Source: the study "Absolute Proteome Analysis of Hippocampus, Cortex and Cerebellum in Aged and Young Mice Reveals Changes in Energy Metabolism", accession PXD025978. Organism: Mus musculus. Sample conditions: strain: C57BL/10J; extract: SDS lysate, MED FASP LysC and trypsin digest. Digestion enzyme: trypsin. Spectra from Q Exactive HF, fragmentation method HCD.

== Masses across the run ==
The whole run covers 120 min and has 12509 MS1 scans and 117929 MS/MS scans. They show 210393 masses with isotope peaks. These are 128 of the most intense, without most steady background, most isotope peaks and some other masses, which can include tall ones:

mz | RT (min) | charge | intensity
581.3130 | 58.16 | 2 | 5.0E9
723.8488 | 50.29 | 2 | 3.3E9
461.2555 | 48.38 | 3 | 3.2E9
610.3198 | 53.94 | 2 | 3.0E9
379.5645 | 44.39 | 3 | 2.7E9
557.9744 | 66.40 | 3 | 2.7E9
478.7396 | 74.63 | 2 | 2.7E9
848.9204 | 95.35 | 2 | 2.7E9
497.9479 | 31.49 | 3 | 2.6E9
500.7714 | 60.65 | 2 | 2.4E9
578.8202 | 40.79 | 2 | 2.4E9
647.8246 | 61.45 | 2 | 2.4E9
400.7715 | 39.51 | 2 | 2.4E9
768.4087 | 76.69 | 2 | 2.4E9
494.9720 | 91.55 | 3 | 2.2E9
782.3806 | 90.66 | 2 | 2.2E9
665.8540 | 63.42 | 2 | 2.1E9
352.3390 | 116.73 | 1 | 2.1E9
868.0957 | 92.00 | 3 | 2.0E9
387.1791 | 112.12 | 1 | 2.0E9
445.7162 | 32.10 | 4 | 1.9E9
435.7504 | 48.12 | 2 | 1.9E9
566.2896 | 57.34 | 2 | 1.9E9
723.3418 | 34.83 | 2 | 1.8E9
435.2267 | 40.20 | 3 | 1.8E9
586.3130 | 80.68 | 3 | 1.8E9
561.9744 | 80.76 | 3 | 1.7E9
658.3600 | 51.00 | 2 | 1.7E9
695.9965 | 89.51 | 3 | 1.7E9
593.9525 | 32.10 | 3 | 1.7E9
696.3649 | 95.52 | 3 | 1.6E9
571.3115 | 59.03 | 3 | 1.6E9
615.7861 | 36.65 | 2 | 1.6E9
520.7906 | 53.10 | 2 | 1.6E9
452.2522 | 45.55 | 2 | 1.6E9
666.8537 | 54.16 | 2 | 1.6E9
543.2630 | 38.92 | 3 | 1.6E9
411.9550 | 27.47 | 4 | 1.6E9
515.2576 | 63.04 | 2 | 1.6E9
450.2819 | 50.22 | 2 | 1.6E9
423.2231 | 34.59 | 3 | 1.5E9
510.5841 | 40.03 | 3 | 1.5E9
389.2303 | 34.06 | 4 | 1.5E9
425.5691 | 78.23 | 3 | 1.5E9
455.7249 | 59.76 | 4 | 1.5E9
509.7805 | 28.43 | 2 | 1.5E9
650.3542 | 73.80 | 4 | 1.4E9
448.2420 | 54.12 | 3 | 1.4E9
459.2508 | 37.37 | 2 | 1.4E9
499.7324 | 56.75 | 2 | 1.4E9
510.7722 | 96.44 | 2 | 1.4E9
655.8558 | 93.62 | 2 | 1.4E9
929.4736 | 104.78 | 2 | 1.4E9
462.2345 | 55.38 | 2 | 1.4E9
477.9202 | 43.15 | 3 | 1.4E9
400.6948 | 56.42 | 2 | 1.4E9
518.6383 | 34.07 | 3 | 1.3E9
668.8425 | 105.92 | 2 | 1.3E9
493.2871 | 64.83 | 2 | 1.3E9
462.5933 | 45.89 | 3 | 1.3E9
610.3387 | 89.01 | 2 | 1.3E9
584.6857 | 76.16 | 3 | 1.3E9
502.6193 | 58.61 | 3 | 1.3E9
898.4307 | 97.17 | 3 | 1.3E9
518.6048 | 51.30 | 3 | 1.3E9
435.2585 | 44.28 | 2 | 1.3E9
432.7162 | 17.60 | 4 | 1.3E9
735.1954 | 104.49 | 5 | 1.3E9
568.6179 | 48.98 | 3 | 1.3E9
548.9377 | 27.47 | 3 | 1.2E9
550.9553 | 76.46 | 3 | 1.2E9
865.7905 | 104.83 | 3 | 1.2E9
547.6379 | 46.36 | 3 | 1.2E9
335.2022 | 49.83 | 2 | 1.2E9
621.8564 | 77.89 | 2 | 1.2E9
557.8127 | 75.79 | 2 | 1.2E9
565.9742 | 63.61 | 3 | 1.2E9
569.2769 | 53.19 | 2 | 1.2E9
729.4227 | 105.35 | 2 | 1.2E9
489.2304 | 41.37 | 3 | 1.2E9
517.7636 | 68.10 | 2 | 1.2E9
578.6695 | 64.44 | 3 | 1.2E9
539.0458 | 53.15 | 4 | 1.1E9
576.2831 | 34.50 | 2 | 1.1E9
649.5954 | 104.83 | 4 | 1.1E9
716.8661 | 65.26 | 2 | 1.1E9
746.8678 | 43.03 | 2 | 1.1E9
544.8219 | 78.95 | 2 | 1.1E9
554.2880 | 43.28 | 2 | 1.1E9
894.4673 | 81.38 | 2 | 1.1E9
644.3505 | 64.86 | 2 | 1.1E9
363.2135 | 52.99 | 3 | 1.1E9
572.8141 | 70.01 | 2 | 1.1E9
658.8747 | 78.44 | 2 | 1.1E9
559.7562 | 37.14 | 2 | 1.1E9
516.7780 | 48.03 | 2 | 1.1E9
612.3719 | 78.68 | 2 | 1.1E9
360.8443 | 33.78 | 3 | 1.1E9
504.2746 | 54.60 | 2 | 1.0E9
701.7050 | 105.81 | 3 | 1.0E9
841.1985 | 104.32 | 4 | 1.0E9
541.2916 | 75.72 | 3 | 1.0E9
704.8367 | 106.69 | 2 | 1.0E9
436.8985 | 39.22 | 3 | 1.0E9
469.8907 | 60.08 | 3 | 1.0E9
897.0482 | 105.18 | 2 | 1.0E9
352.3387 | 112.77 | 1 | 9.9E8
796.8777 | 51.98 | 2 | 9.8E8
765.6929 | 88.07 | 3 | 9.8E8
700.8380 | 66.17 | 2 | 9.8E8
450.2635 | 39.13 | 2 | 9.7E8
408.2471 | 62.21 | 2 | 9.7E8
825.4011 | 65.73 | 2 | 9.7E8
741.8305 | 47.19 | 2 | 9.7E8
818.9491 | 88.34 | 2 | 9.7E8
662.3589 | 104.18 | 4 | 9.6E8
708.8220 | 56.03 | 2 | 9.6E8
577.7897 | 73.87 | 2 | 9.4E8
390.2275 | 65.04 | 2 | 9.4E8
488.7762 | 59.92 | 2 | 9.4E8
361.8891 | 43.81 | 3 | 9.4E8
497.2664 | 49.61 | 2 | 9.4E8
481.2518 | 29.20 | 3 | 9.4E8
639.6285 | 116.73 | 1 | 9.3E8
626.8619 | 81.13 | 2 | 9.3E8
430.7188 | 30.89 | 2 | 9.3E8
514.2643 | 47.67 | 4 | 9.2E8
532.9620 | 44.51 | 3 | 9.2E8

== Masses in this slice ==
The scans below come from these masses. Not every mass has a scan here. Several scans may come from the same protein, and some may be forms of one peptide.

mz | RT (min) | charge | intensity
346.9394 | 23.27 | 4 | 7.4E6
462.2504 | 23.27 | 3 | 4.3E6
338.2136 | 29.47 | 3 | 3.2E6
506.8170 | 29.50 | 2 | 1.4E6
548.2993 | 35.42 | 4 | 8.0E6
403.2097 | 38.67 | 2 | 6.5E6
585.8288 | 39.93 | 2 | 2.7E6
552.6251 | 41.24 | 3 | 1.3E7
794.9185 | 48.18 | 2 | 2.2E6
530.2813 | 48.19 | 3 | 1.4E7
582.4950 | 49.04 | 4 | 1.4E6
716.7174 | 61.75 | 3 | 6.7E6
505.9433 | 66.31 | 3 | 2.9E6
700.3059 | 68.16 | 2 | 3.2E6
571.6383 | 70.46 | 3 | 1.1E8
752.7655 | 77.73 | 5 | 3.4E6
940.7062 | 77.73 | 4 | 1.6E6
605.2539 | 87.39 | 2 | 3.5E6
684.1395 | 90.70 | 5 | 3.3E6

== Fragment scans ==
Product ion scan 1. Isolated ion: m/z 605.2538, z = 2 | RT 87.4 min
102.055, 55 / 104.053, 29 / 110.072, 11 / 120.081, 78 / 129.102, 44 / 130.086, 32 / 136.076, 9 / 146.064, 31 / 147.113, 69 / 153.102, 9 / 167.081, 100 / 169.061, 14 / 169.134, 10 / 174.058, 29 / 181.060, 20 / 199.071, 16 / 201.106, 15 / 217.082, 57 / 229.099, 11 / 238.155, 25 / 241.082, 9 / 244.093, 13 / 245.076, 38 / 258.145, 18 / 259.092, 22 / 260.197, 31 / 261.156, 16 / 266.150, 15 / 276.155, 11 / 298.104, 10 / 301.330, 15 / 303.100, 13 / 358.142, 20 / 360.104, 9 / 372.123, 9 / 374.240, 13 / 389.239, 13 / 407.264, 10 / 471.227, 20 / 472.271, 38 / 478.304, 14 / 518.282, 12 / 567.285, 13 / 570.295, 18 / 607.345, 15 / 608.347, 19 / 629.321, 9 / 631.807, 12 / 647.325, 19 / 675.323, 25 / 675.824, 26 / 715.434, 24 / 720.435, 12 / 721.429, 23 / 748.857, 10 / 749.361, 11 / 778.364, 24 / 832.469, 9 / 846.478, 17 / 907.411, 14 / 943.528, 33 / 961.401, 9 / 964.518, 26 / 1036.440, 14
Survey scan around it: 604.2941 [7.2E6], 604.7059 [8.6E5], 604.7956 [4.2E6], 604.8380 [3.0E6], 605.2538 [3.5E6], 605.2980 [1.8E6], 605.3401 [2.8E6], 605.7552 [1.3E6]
Interpreted peaks:
147.113,y1 +K
260.197,y2 +L
389.239,y3 +E
518.282,y4 +E
647.325,y5 +E
778.364,y6 +M
907.411,y7 +E
174.058,b1 +[+42.0106]-M
303.100,b2 +E
129.102,y1-H2O
130.086,y1-NH3
146.064,a1
102.055,E immonium
104.053,M immonium
Match: [+42.0106]-MEEMEEELK
Reliability: 99%
Protein: E3 ubiquitin-protein ligase TRIM9 (Trim9, Q8C7M3)

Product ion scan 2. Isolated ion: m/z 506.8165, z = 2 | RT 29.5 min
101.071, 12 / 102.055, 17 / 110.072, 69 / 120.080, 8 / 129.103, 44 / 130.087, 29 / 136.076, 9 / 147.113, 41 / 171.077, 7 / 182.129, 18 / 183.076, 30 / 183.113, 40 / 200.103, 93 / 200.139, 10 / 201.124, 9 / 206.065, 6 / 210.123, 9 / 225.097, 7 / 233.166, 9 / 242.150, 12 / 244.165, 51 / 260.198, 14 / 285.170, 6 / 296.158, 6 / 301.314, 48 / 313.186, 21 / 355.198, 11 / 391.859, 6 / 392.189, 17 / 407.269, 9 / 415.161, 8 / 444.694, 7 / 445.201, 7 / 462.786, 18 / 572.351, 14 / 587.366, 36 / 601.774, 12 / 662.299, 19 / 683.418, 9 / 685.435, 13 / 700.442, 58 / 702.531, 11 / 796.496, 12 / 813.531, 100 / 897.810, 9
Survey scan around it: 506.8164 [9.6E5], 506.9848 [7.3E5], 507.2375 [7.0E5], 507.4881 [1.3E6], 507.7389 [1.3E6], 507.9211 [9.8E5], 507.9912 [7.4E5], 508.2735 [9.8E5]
Interpreted peaks:
147.113,y1 +K
587.366,y5
700.442,y6 +L
813.531,y7 +L
407.269,y7 2+
200.103,b2 +AQ
313.186,b3 +L
129.103,y1-H2O
130.087,y1-NH3
683.418,y6-NH3
462.786,y8-NH3 2+
183.076,b2-NH3
296.158,b3-NH3
242.150,int QL
101.071,Q immonium
Match: AQLLARVNK
Reliability: 95%
Protein: E3 ubiquitin-protein ligase TRIM9 (Trim9, Q8C7M3)

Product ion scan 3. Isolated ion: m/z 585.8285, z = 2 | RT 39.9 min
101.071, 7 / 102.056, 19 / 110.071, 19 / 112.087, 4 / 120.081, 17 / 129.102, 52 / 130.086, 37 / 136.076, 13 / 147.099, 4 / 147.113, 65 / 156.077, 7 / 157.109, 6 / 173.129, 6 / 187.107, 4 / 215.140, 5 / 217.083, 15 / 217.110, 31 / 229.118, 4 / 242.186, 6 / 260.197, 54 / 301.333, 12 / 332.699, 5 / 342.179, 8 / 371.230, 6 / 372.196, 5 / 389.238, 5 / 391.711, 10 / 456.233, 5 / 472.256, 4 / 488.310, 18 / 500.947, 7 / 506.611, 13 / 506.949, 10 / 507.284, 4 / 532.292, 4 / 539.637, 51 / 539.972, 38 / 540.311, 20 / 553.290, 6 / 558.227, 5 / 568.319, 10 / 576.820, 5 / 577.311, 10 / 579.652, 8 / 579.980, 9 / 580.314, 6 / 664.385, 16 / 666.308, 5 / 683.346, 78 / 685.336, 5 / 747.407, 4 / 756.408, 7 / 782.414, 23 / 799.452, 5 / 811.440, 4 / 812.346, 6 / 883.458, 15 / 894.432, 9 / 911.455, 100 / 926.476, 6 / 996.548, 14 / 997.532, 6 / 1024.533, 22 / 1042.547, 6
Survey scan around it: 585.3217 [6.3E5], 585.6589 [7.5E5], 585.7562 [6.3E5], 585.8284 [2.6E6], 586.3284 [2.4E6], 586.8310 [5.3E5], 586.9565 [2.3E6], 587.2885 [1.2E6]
Interpreted peaks:
147.113,y1 +K
260.197,y2 +L
389.238,y3 +E
488.310,y4 +V
799.452,y7 +PVD
372.196,b3 +RQS
568.319,b5 +PV
683.346,b6 +D
342.179,b6 2+
782.414,b7 +V
391.711,b7 2+
911.455,b8 +E
456.233,b8 2+
1024.533,b9 +L
129.102,y1-H2O
130.086,y1-NH3
242.186,y2-H2O
371.230,y3-H2O
894.432,b8-NH3
883.458,a8
996.548,a9
576.820,p-H2O 2+
577.311,p-NH3 2+
229.118,int VE
101.071,Q immonium
102.056,E immonium
112.087,R-NH3 immonium
Match: RQSPVDVELK
Reliability: 99%
Protein: Carbonic anhydrase-related protein 11 (Ca11, O70354)

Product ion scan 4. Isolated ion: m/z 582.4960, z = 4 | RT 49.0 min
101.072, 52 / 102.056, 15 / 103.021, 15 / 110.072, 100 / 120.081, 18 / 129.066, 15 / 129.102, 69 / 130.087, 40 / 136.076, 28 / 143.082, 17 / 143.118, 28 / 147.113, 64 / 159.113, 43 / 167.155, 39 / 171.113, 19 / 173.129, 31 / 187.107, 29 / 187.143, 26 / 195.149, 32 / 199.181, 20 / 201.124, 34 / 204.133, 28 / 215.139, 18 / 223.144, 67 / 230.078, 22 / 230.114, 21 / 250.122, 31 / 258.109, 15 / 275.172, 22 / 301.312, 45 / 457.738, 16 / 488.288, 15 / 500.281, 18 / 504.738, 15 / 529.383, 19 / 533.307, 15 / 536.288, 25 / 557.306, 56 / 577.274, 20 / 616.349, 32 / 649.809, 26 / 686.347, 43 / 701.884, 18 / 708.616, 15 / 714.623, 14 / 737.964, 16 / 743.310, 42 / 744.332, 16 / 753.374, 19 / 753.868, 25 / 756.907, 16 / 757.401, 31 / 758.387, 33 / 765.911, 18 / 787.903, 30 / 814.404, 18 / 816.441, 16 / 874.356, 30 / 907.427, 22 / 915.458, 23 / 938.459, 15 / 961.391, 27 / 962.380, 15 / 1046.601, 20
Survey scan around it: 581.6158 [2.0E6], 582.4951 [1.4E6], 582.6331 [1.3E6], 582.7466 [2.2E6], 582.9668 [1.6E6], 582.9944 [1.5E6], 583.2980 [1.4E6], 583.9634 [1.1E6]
Interpreted peaks:
147.113,y1 +K
250.122,y2 +C
743.310,y6
874.356,y7 +M
961.391,y8 +S
187.107,b2 +VS
129.102,y1-H2O
130.087,y1-NH3
159.113,a2
101.072,Q immonium
102.056,E immonium
110.072,H immonium
136.076,Y immonium
Match: VSTCTDHELENHSMYCVQCK
Reliability: 90%
Protein: E3 ubiquitin-protein ligase TRIM9 (Trim9, Q8C7M3)

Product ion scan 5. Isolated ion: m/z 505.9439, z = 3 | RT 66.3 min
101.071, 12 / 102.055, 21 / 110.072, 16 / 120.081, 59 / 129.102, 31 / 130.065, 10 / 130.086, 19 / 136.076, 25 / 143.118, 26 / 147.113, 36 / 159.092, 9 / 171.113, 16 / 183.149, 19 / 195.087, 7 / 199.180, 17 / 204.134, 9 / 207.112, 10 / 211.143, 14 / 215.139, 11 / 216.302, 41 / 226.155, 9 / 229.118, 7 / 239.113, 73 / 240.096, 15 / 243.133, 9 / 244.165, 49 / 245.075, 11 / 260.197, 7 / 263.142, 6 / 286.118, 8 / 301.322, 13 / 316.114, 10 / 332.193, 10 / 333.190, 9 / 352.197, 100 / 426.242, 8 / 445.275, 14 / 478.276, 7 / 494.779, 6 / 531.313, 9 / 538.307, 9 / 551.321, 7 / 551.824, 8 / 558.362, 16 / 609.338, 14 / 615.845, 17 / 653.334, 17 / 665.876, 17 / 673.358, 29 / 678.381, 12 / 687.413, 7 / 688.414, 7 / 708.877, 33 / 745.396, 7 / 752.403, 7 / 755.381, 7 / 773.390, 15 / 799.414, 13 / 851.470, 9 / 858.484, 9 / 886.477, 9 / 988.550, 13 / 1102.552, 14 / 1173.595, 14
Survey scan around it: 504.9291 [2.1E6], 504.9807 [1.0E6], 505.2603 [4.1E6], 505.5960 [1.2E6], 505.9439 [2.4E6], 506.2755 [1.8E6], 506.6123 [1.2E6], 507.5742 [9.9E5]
Interpreted peaks:
147.113,y1 +K
244.165,y2 +P
988.550,y8
494.779,y8 2+
551.321,y9 2+ +I
615.845,y10 2+ +E
673.358,y11 2+ +D
708.877,y12 2+ +A
171.113,b2 +VA
129.102,y1-H2O
130.086,y1-NH3
226.155,y2-H2O
143.118,a2
316.114,int ADE
101.071,Q immonium
102.055,E immonium
120.081,F immonium
551.824,y9 2+ isotope
Match: VADEIAFRLQEPK
Reliability: 99%
Protein: Phosphorylated adapter RNA export protein (Phax, Q9JJT9)

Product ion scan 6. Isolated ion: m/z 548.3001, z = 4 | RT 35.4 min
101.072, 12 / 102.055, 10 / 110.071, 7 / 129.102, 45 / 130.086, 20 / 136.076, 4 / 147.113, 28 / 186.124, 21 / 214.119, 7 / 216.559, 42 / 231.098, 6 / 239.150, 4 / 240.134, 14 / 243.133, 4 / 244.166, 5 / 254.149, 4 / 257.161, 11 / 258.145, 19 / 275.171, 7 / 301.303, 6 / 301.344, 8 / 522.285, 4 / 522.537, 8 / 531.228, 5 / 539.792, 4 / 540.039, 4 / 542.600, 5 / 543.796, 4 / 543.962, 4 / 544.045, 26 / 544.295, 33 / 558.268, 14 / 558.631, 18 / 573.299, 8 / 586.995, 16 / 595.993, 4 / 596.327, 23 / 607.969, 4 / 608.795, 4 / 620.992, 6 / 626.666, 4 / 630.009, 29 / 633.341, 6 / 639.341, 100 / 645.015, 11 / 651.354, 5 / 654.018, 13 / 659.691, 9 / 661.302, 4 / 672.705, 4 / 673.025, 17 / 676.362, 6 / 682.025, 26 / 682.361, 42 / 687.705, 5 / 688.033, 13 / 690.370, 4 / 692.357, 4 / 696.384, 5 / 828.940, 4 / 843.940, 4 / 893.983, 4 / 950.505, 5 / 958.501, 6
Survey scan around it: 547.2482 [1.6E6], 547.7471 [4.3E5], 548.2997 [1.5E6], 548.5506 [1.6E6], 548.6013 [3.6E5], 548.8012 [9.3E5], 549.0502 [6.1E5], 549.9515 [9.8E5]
Interpreted peaks: nothing assigned
Match: unassigned

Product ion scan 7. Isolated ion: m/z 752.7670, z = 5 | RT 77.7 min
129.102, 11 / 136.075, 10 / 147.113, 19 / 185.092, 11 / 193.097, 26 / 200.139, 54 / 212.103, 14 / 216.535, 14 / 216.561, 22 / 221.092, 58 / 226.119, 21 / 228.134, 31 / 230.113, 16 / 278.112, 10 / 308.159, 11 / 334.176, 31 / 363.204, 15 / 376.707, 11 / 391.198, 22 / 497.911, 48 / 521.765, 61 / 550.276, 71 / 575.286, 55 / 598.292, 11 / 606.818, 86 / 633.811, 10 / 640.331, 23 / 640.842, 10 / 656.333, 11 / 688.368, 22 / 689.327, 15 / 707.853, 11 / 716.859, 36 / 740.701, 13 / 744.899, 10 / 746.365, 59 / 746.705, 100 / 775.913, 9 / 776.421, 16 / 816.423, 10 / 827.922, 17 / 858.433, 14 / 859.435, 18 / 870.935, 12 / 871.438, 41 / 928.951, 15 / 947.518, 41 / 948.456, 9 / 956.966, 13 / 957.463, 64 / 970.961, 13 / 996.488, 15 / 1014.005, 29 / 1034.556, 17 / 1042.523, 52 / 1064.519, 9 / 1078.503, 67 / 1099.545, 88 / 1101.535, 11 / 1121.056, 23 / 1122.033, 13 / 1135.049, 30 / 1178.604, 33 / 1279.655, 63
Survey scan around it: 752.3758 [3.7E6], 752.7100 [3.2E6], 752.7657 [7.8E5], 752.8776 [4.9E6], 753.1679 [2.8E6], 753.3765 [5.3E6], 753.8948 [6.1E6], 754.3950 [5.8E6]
Interpreted peaks:
147.113,y1 +K
376.707,y8 2+
598.292,y13 2+
633.811,y14 2+ +A
746.365,y16 2+ +PQ
497.911,y16 3+
656.333,b6
970.961,b17 2+
1078.503,b20 2+ +SAG
1135.049,b21 2+ +I
129.102,y1-H2O
689.327,y15-NH3 2+
858.433,y19-NH3 2+
Match: RDLAAEPGNMWMRLPSDSAGIPQAGGEAEPHATAAGK
Reliability: 60%
Protein: Zinc finger and BTB domain-containing protein 18 (Zbtb18, Q9WUK6), if the peptide is right

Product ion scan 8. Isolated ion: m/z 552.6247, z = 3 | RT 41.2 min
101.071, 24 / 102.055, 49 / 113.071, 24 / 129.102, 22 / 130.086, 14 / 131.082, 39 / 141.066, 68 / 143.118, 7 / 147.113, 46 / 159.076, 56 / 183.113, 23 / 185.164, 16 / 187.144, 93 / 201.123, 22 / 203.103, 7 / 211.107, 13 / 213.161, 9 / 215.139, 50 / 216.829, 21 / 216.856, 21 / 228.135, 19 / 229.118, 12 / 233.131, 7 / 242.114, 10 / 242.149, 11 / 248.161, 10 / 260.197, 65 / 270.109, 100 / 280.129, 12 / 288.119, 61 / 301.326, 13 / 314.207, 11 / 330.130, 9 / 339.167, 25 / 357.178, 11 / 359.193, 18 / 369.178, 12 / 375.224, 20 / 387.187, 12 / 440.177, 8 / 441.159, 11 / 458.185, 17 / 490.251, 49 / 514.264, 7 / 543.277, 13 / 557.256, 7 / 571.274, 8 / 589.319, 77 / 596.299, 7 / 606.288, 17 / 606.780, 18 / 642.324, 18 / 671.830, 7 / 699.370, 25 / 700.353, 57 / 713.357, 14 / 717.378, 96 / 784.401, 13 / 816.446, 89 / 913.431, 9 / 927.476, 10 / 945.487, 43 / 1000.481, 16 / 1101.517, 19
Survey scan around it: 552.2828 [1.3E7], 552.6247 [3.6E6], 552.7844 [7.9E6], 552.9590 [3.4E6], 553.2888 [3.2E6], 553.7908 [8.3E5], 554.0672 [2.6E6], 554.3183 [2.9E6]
Interpreted peaks:
147.113,y1 +K
248.161,y2 +T
514.264,y4 +HE
642.324,y6 +GA
713.357,y7 +A
357.178,y7 2+
784.401,y8 +A
913.431,y9 +E
1000.481,y10 +S
1101.517,y11 +T
671.830,y13 2+ +LQ
215.139,b2 +TL
314.207,b3 +V
129.102,y1-H2O
130.086,y1-NH3
359.193,y3-H2O
606.288,y12-H2O 2+
606.780,y12-NH3 2+
187.144,a2
270.109,int SEA-H2O
288.119,int SEA
101.071,Q immonium
102.055,E immonium
Match: TLVLQTSEAAGAHETK
Reliability: 99%
Protein: E3 ubiquitin-protein ligase TRIM9 (Trim9, Q8C7M3)

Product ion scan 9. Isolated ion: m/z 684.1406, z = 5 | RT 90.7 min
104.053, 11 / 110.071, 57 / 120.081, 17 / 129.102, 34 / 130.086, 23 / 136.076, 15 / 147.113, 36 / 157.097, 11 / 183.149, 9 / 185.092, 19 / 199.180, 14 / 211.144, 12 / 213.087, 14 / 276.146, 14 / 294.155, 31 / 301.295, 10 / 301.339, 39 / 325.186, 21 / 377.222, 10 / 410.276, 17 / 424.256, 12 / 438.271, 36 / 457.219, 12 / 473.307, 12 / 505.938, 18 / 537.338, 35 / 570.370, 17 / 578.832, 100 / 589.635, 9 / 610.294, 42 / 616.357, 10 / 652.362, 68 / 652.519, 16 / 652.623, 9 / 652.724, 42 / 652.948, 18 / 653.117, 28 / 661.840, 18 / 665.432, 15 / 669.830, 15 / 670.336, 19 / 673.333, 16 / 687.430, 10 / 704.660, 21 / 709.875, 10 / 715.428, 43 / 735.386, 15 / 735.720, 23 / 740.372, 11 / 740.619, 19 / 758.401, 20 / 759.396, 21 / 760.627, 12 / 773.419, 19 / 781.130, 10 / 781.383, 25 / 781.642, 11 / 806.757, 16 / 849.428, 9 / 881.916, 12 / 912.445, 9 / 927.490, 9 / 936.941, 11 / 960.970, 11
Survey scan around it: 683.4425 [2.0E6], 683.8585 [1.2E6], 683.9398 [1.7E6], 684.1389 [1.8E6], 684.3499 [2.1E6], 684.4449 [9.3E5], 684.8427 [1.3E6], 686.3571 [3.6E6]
Interpreted peaks:
147.113,y1 +K
377.222,y3 +VM
652.362,y12 2+
709.875,y13 2+ +D
758.401,y14 2+ +P
505.938,y14 3+
589.635,y16 3+ +NH
652.519,y27 5+
157.097,b2 +GV
294.155,b3 +H
457.219,b4 +Y
881.916,b14 2+
704.660,b17 3+ +HPD
130.086,y1-NH3
276.146,b3-H2O
129.102,a2
104.053,M immonium
110.071,H immonium
120.081,F immonium
136.076,Y immonium
652.724,y27 5+ isotope
Match: GVHYWELTIDRYDNHPDPAFGVARIDVMK with an M+2 precursor
Reliability: 90%
Protein: E3 ubiquitin-protein ligase TRIM9 (Trim9, Q8C7M3)

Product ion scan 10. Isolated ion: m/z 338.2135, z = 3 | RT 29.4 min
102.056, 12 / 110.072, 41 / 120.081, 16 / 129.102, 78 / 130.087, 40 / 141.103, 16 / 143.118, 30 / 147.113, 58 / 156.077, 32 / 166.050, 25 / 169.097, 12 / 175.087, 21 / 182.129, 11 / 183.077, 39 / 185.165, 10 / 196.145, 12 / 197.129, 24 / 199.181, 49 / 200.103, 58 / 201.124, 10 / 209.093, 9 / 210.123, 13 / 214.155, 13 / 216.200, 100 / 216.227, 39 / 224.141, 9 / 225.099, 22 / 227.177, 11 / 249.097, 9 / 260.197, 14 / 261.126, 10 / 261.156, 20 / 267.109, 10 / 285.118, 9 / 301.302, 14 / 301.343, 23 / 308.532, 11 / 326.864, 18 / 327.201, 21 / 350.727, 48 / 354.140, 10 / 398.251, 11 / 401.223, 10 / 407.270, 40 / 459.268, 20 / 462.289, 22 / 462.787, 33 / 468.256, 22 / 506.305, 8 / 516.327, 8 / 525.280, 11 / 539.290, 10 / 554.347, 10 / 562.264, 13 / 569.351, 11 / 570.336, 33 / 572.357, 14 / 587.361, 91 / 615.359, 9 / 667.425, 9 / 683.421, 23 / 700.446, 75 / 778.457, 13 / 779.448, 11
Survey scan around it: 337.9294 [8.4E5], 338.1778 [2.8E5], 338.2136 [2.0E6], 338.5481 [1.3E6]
The same neutral mass as scan 2, at another charge and at about the same time. The peaks in common include that scan's b2, y1, y5, y6 and y7 2+.
Interpreted peaks:
147.113,y1 +K
261.156,y2 +N
516.327,y4 +RV
587.361,y5 +A
700.446,y6 +L
350.727,y6 2+
407.270,y7 2+ +L
200.103,b2 +AQ
129.102,y1-H2O
130.087,y1-NH3
570.336,y5-NH3
683.421,y6-NH3
462.787,y8-NH3 2+
183.077,b2-NH3
Match: AQLLARVNK
Reliability: 99%
Protein: E3 ubiquitin-protein ligase TRIM9 (Trim9, Q8C7M3)

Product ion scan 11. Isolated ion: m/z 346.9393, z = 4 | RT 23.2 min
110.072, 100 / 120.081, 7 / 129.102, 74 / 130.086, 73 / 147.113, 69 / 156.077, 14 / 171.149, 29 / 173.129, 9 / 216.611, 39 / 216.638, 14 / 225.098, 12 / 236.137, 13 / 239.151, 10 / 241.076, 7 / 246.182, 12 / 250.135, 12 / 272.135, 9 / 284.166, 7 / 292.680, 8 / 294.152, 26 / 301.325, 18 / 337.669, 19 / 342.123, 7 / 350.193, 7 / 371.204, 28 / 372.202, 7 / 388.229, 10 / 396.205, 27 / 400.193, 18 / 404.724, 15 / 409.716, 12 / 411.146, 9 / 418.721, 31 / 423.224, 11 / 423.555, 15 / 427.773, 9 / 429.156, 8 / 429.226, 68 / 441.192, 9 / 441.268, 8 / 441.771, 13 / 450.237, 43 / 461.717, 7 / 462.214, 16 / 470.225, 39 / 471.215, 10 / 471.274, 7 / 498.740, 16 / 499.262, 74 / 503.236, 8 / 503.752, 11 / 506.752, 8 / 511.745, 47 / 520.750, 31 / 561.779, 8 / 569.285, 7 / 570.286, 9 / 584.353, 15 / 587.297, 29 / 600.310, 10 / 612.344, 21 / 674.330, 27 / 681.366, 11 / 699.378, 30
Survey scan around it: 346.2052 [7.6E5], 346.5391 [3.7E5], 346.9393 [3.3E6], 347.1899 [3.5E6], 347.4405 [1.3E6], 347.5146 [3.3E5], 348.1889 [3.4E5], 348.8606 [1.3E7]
Interpreted peaks:
147.113,y1 +K
246.182,y2 +V
450.237,y4 +CT
587.297,y5 +H
294.152,y5 2+
674.330,y6 +S
337.669,y6 2+
396.205,y10 3+
429.226,y11 3+ +V
570.286,b10 2+
129.102,y1-H2O
130.086,y1-NH3
569.285,y5-H2O
506.752,y9-H2O 2+
171.149,a2
225.098,int SH
241.076,int HC
272.135,int RD
342.123,int HCT
371.204,int VRD
400.193,int RDQ
429.156,int SHCT
441.192,int ISHC
499.262,int VRDQ
110.072,H immonium
Match: VVRDQISHCTVK
Reliability: 99%
Protein: E3 ubiquitin-protein ligase TRIM9 (Trim9, Q8C7M3)

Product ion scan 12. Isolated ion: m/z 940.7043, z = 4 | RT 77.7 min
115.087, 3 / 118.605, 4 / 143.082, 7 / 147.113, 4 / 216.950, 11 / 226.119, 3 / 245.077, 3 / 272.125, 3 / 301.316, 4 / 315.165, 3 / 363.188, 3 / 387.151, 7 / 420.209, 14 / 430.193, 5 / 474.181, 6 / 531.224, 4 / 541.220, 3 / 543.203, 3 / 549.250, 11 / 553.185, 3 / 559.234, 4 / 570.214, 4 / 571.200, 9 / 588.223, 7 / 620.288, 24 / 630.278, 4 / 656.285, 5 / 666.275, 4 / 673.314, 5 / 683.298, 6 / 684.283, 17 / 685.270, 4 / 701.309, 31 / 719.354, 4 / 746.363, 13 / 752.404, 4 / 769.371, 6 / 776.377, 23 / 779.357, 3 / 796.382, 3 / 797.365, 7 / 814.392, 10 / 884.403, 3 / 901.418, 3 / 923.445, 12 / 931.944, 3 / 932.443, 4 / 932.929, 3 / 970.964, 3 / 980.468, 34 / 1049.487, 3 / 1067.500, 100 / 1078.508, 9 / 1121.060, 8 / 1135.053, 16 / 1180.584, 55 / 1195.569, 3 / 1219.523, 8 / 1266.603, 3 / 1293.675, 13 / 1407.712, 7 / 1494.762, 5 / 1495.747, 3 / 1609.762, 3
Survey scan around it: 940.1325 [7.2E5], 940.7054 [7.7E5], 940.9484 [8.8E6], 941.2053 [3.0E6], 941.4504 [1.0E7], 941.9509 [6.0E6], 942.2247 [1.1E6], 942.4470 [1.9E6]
Interpreted peaks:
147.113,y1 +K
752.404,y8
1195.569,y13
1266.603,y14 +A
746.363,y16 2+ +PQ
970.964,b17 2+
1078.508,b20 2+ +SAG
1135.053,b21 2+ +I
Match: RDLAAEPGNMWMRLPSDSAGIPQAGGEAEPHATAAGK
Reliability: 60%
Protein: Zinc finger and BTB domain-containing protein 18 (Zbtb18, Q9WUK6), if the peptide is right
Probable second peptide in the scan: AAEDSNLISGFGVAEGSEK (2+, m/z 940.95): b2 143.082, b3 272.125, y3 363.188, b4 387.151, y4 420.209, b5 474.181, y5 549.250, b6 588.223, y6 620.288, b7 701.309, y7 719.354, y8 776.377, b8 814.392, y9 923.445, y10 980.468, y11 1067.500, y12 1180.584, y13 1293.675, y14 1407.712, y16 1609.762

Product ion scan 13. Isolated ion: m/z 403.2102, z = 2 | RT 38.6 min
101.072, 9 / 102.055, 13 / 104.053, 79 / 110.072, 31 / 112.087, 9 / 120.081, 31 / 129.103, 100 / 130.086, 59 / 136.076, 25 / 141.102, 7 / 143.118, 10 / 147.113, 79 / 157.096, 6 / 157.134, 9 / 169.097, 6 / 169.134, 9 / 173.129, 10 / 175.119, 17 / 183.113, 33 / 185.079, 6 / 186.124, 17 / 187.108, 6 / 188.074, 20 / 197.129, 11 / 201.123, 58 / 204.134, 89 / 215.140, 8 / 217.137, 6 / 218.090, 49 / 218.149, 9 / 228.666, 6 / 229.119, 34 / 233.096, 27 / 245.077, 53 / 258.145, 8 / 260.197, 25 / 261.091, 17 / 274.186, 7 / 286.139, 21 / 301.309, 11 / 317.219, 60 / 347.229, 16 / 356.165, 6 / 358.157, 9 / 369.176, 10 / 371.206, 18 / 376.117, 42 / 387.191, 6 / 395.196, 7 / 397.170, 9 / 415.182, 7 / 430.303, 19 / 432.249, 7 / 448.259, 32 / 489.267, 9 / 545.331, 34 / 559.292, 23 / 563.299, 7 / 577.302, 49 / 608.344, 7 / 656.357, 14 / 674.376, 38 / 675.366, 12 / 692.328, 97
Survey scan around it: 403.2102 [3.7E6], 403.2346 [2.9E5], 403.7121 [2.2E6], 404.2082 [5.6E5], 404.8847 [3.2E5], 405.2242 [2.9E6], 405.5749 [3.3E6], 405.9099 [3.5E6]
Interpreted peaks:
147.113,y1 +K
204.134,y2 +G
317.219,y3 +L
448.259,y4 +M
577.302,y5 +E
692.328,y6 +D
229.119,b2 +LD
129.103,y1-H2O
130.086,y1-NH3
186.124,y2-H2O
187.108,y2-NH3
559.292,y5-H2O
201.123,a2
233.096,int EM-CO
245.077,int DE
261.091,int EM
376.117,int DEM
102.055,E immonium
104.053,M immonium
Match: LDEMLGK
Reliability: 99%
Protein: Small integral membrane protein 12 (Smim12, Q78RX3)

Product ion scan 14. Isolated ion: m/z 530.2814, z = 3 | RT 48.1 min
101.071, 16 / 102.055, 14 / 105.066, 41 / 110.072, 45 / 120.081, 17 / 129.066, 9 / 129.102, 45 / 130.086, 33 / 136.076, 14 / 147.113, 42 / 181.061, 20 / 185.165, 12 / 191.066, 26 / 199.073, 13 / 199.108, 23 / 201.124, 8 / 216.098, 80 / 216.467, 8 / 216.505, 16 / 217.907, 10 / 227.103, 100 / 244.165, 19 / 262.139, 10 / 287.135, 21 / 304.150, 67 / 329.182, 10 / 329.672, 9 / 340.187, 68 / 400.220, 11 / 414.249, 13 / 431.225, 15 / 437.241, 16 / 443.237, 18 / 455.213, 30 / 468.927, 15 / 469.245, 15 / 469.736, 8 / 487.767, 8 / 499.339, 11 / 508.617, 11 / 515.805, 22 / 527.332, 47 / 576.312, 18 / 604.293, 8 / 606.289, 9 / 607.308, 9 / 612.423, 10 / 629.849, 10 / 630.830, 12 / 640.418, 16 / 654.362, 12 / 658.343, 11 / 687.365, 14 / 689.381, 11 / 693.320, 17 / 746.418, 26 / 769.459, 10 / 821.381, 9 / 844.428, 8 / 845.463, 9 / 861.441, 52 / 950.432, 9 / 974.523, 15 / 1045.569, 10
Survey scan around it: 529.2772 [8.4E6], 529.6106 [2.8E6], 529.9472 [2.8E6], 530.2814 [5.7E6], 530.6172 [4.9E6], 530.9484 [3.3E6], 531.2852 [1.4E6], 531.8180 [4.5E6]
Interpreted peaks:
147.113,y1 +K
576.312,y5
746.418,y7 +GL
861.441,y8 +N[+0.9840]
431.225,y8 2+
974.523,y9 +L
487.767,y9 2+
1045.569,y10 +A
630.830,y12 2+ +SQ
687.365,y13 2+ +L
216.098,b2 +SQ
329.182,b3 +L
129.102,y1-H2O
130.086,y1-NH3
201.124,y2-NH3
199.073,b2-NH3
287.135,int SQA
400.220,int LSQA
101.071,Q immonium
Match: SQLSQALN[+0.9840]GLSDRAK
Reliability: 99%
Protein: E3 ubiquitin-protein ligase TRIM9 (Trim9, Q8C7M3)

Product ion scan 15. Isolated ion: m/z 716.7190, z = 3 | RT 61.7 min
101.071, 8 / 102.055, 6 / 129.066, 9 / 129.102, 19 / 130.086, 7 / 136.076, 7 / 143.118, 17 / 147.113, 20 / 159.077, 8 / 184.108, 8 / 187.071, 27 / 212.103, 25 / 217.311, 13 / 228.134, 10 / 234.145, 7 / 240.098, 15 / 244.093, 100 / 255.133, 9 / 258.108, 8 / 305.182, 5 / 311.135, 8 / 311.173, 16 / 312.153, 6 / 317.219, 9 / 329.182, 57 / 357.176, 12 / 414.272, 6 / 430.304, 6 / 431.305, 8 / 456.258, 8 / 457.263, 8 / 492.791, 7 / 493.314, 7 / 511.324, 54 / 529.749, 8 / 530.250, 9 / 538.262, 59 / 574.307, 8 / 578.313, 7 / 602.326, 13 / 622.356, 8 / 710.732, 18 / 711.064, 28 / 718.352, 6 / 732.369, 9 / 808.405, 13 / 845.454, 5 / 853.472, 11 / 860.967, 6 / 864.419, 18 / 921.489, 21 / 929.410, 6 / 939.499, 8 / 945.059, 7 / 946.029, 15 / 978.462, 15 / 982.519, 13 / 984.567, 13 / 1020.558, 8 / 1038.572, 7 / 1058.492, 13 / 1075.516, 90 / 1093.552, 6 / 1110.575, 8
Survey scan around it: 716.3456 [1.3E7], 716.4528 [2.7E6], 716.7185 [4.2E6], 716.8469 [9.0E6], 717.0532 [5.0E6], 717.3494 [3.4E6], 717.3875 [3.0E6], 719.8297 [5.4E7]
Interpreted peaks:
147.113,y1 +K
317.219,y3 +GL
414.272,y4 +P
511.324,y5 +P
853.472,y8 +DVQ
982.519,y9 +E
1110.575,y10 +Q
860.967,y16 2+
946.029,y18 2+ +AV
258.108,b2 +EQ
939.499,b9
1038.572,b10 +V
129.102,y1-H2O
130.086,y1-NH3
622.356,y6-NH3
1093.552,y10-NH3
240.098,b2-H2O
311.135,b3-H2O
808.405,b8-H2O
921.489,b9-H2O
1020.558,b10-H2O
102.055,a1
101.071,Q immonium
Match: EQAVNRAGIVQEDVQPPGLK
Reliability: 99%
Protein: Small integral membrane protein 20 (Smim20, D3Z7Q2)
Probable second peptide in the scan: GEGLPNFDNNNIK (2+, m/z 716.35): b2 187.071, b3 244.093, b4 357.176, y5 602.326, y7 864.419, y8 978.462, y9 1075.516

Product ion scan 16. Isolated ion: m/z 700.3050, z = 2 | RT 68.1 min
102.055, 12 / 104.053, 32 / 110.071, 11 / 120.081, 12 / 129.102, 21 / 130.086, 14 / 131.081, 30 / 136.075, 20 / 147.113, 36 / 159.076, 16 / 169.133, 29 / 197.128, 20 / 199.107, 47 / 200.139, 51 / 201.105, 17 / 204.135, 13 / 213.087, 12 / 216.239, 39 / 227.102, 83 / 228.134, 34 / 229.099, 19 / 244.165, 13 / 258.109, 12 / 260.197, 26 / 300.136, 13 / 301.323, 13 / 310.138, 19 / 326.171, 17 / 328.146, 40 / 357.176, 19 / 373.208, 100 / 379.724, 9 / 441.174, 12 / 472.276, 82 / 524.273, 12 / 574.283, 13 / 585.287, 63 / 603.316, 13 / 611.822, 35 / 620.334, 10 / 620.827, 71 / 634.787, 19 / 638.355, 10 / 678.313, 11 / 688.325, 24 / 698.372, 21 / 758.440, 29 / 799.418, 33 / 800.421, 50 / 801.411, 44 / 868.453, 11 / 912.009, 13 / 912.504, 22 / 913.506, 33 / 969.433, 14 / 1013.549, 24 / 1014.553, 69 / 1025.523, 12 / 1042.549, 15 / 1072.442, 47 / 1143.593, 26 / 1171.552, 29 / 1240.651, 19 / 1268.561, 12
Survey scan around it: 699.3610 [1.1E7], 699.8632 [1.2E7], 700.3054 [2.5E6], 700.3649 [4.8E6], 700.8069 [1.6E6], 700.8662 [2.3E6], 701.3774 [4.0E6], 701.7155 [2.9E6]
Interpreted peaks:
147.113,y1 +K
204.135,y2 +G
678.313,y6
969.433,y8 +YQ
1072.442,y9 +C
1268.561,y11 +PV
634.787,y11 2+
229.099,b2 +MP
129.102,y1-H2O
130.086,y1-NH3
201.105,a2
102.055,E immonium
104.053,M immonium
136.075,Y immonium
Match: MPVCYQCLEEGK
Reliability: 90%
Protein: E3 ubiquitin-protein ligase TRIM9 (Trim9, Q8C7M3)
Probable second peptide in the scan: SAPETLTLPDPEK (2+, m/z 699.36): b2 159.076, y3 373.208, y5 585.287, y6 698.372, y7 799.418, y8 912.504, y9 1013.549

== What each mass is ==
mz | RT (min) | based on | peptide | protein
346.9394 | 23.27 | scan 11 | VVRDQISHCTVK | Trim9
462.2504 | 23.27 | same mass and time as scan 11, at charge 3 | VVRDQISHCTVK | Trim9
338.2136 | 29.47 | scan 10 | AQLLARVNK | Trim9
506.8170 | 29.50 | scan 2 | AQLLARVNK | Trim9
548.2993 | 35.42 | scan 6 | unknown | -
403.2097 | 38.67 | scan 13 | LDEMLGK | Smim12
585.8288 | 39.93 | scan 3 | RQSPVDVELK | Ca11
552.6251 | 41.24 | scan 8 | TLVLQTSEAAGAHETK | Trim9
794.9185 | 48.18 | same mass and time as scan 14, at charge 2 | SQLSQALN[+0.9840]GLSDRAK | Trim9
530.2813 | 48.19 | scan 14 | SQLSQALN[+0.9840]GLSDRAK | Trim9
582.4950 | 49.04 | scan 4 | VSTCTDHELENHSMYCVQCK | Trim9
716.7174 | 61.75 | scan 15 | EQAVNRAGIVQEDVQPPGLK | Smim20
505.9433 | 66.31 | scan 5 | VADEIAFRLQEPK | Phax
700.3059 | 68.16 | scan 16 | MPVCYQCLEEGK | Trim9
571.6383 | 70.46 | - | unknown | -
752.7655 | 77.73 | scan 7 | RDLAAEPGNMWMRLPSDSAGIPQAGGEAEPHATAAGK (uncertain) | Zbtb18, if the peptide is right
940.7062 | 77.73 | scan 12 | RDLAAEPGNMWMRLPSDSAGIPQAGGEAEPHATAAGK (uncertain) | Zbtb18, if the peptide is right
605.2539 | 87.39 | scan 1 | [+42.0106]-MEEMEEELK | Trim9
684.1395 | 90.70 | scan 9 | GVHYWELTIDRYDNHPDPAFGVARIDVMK with an M+2 precursor | Trim9

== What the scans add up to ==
- Scans 1, 2, 4, 8, 9, 10, 11, 14 and 16: 8 peptides of E3 ubiquitin-protein ligase TRIM9 (Trim9, Q8C7M3). These scans cover residues 1-9, 226-257, 275-289, 332-340, 348-359, 527-542 and 673-701 of its 817 residues.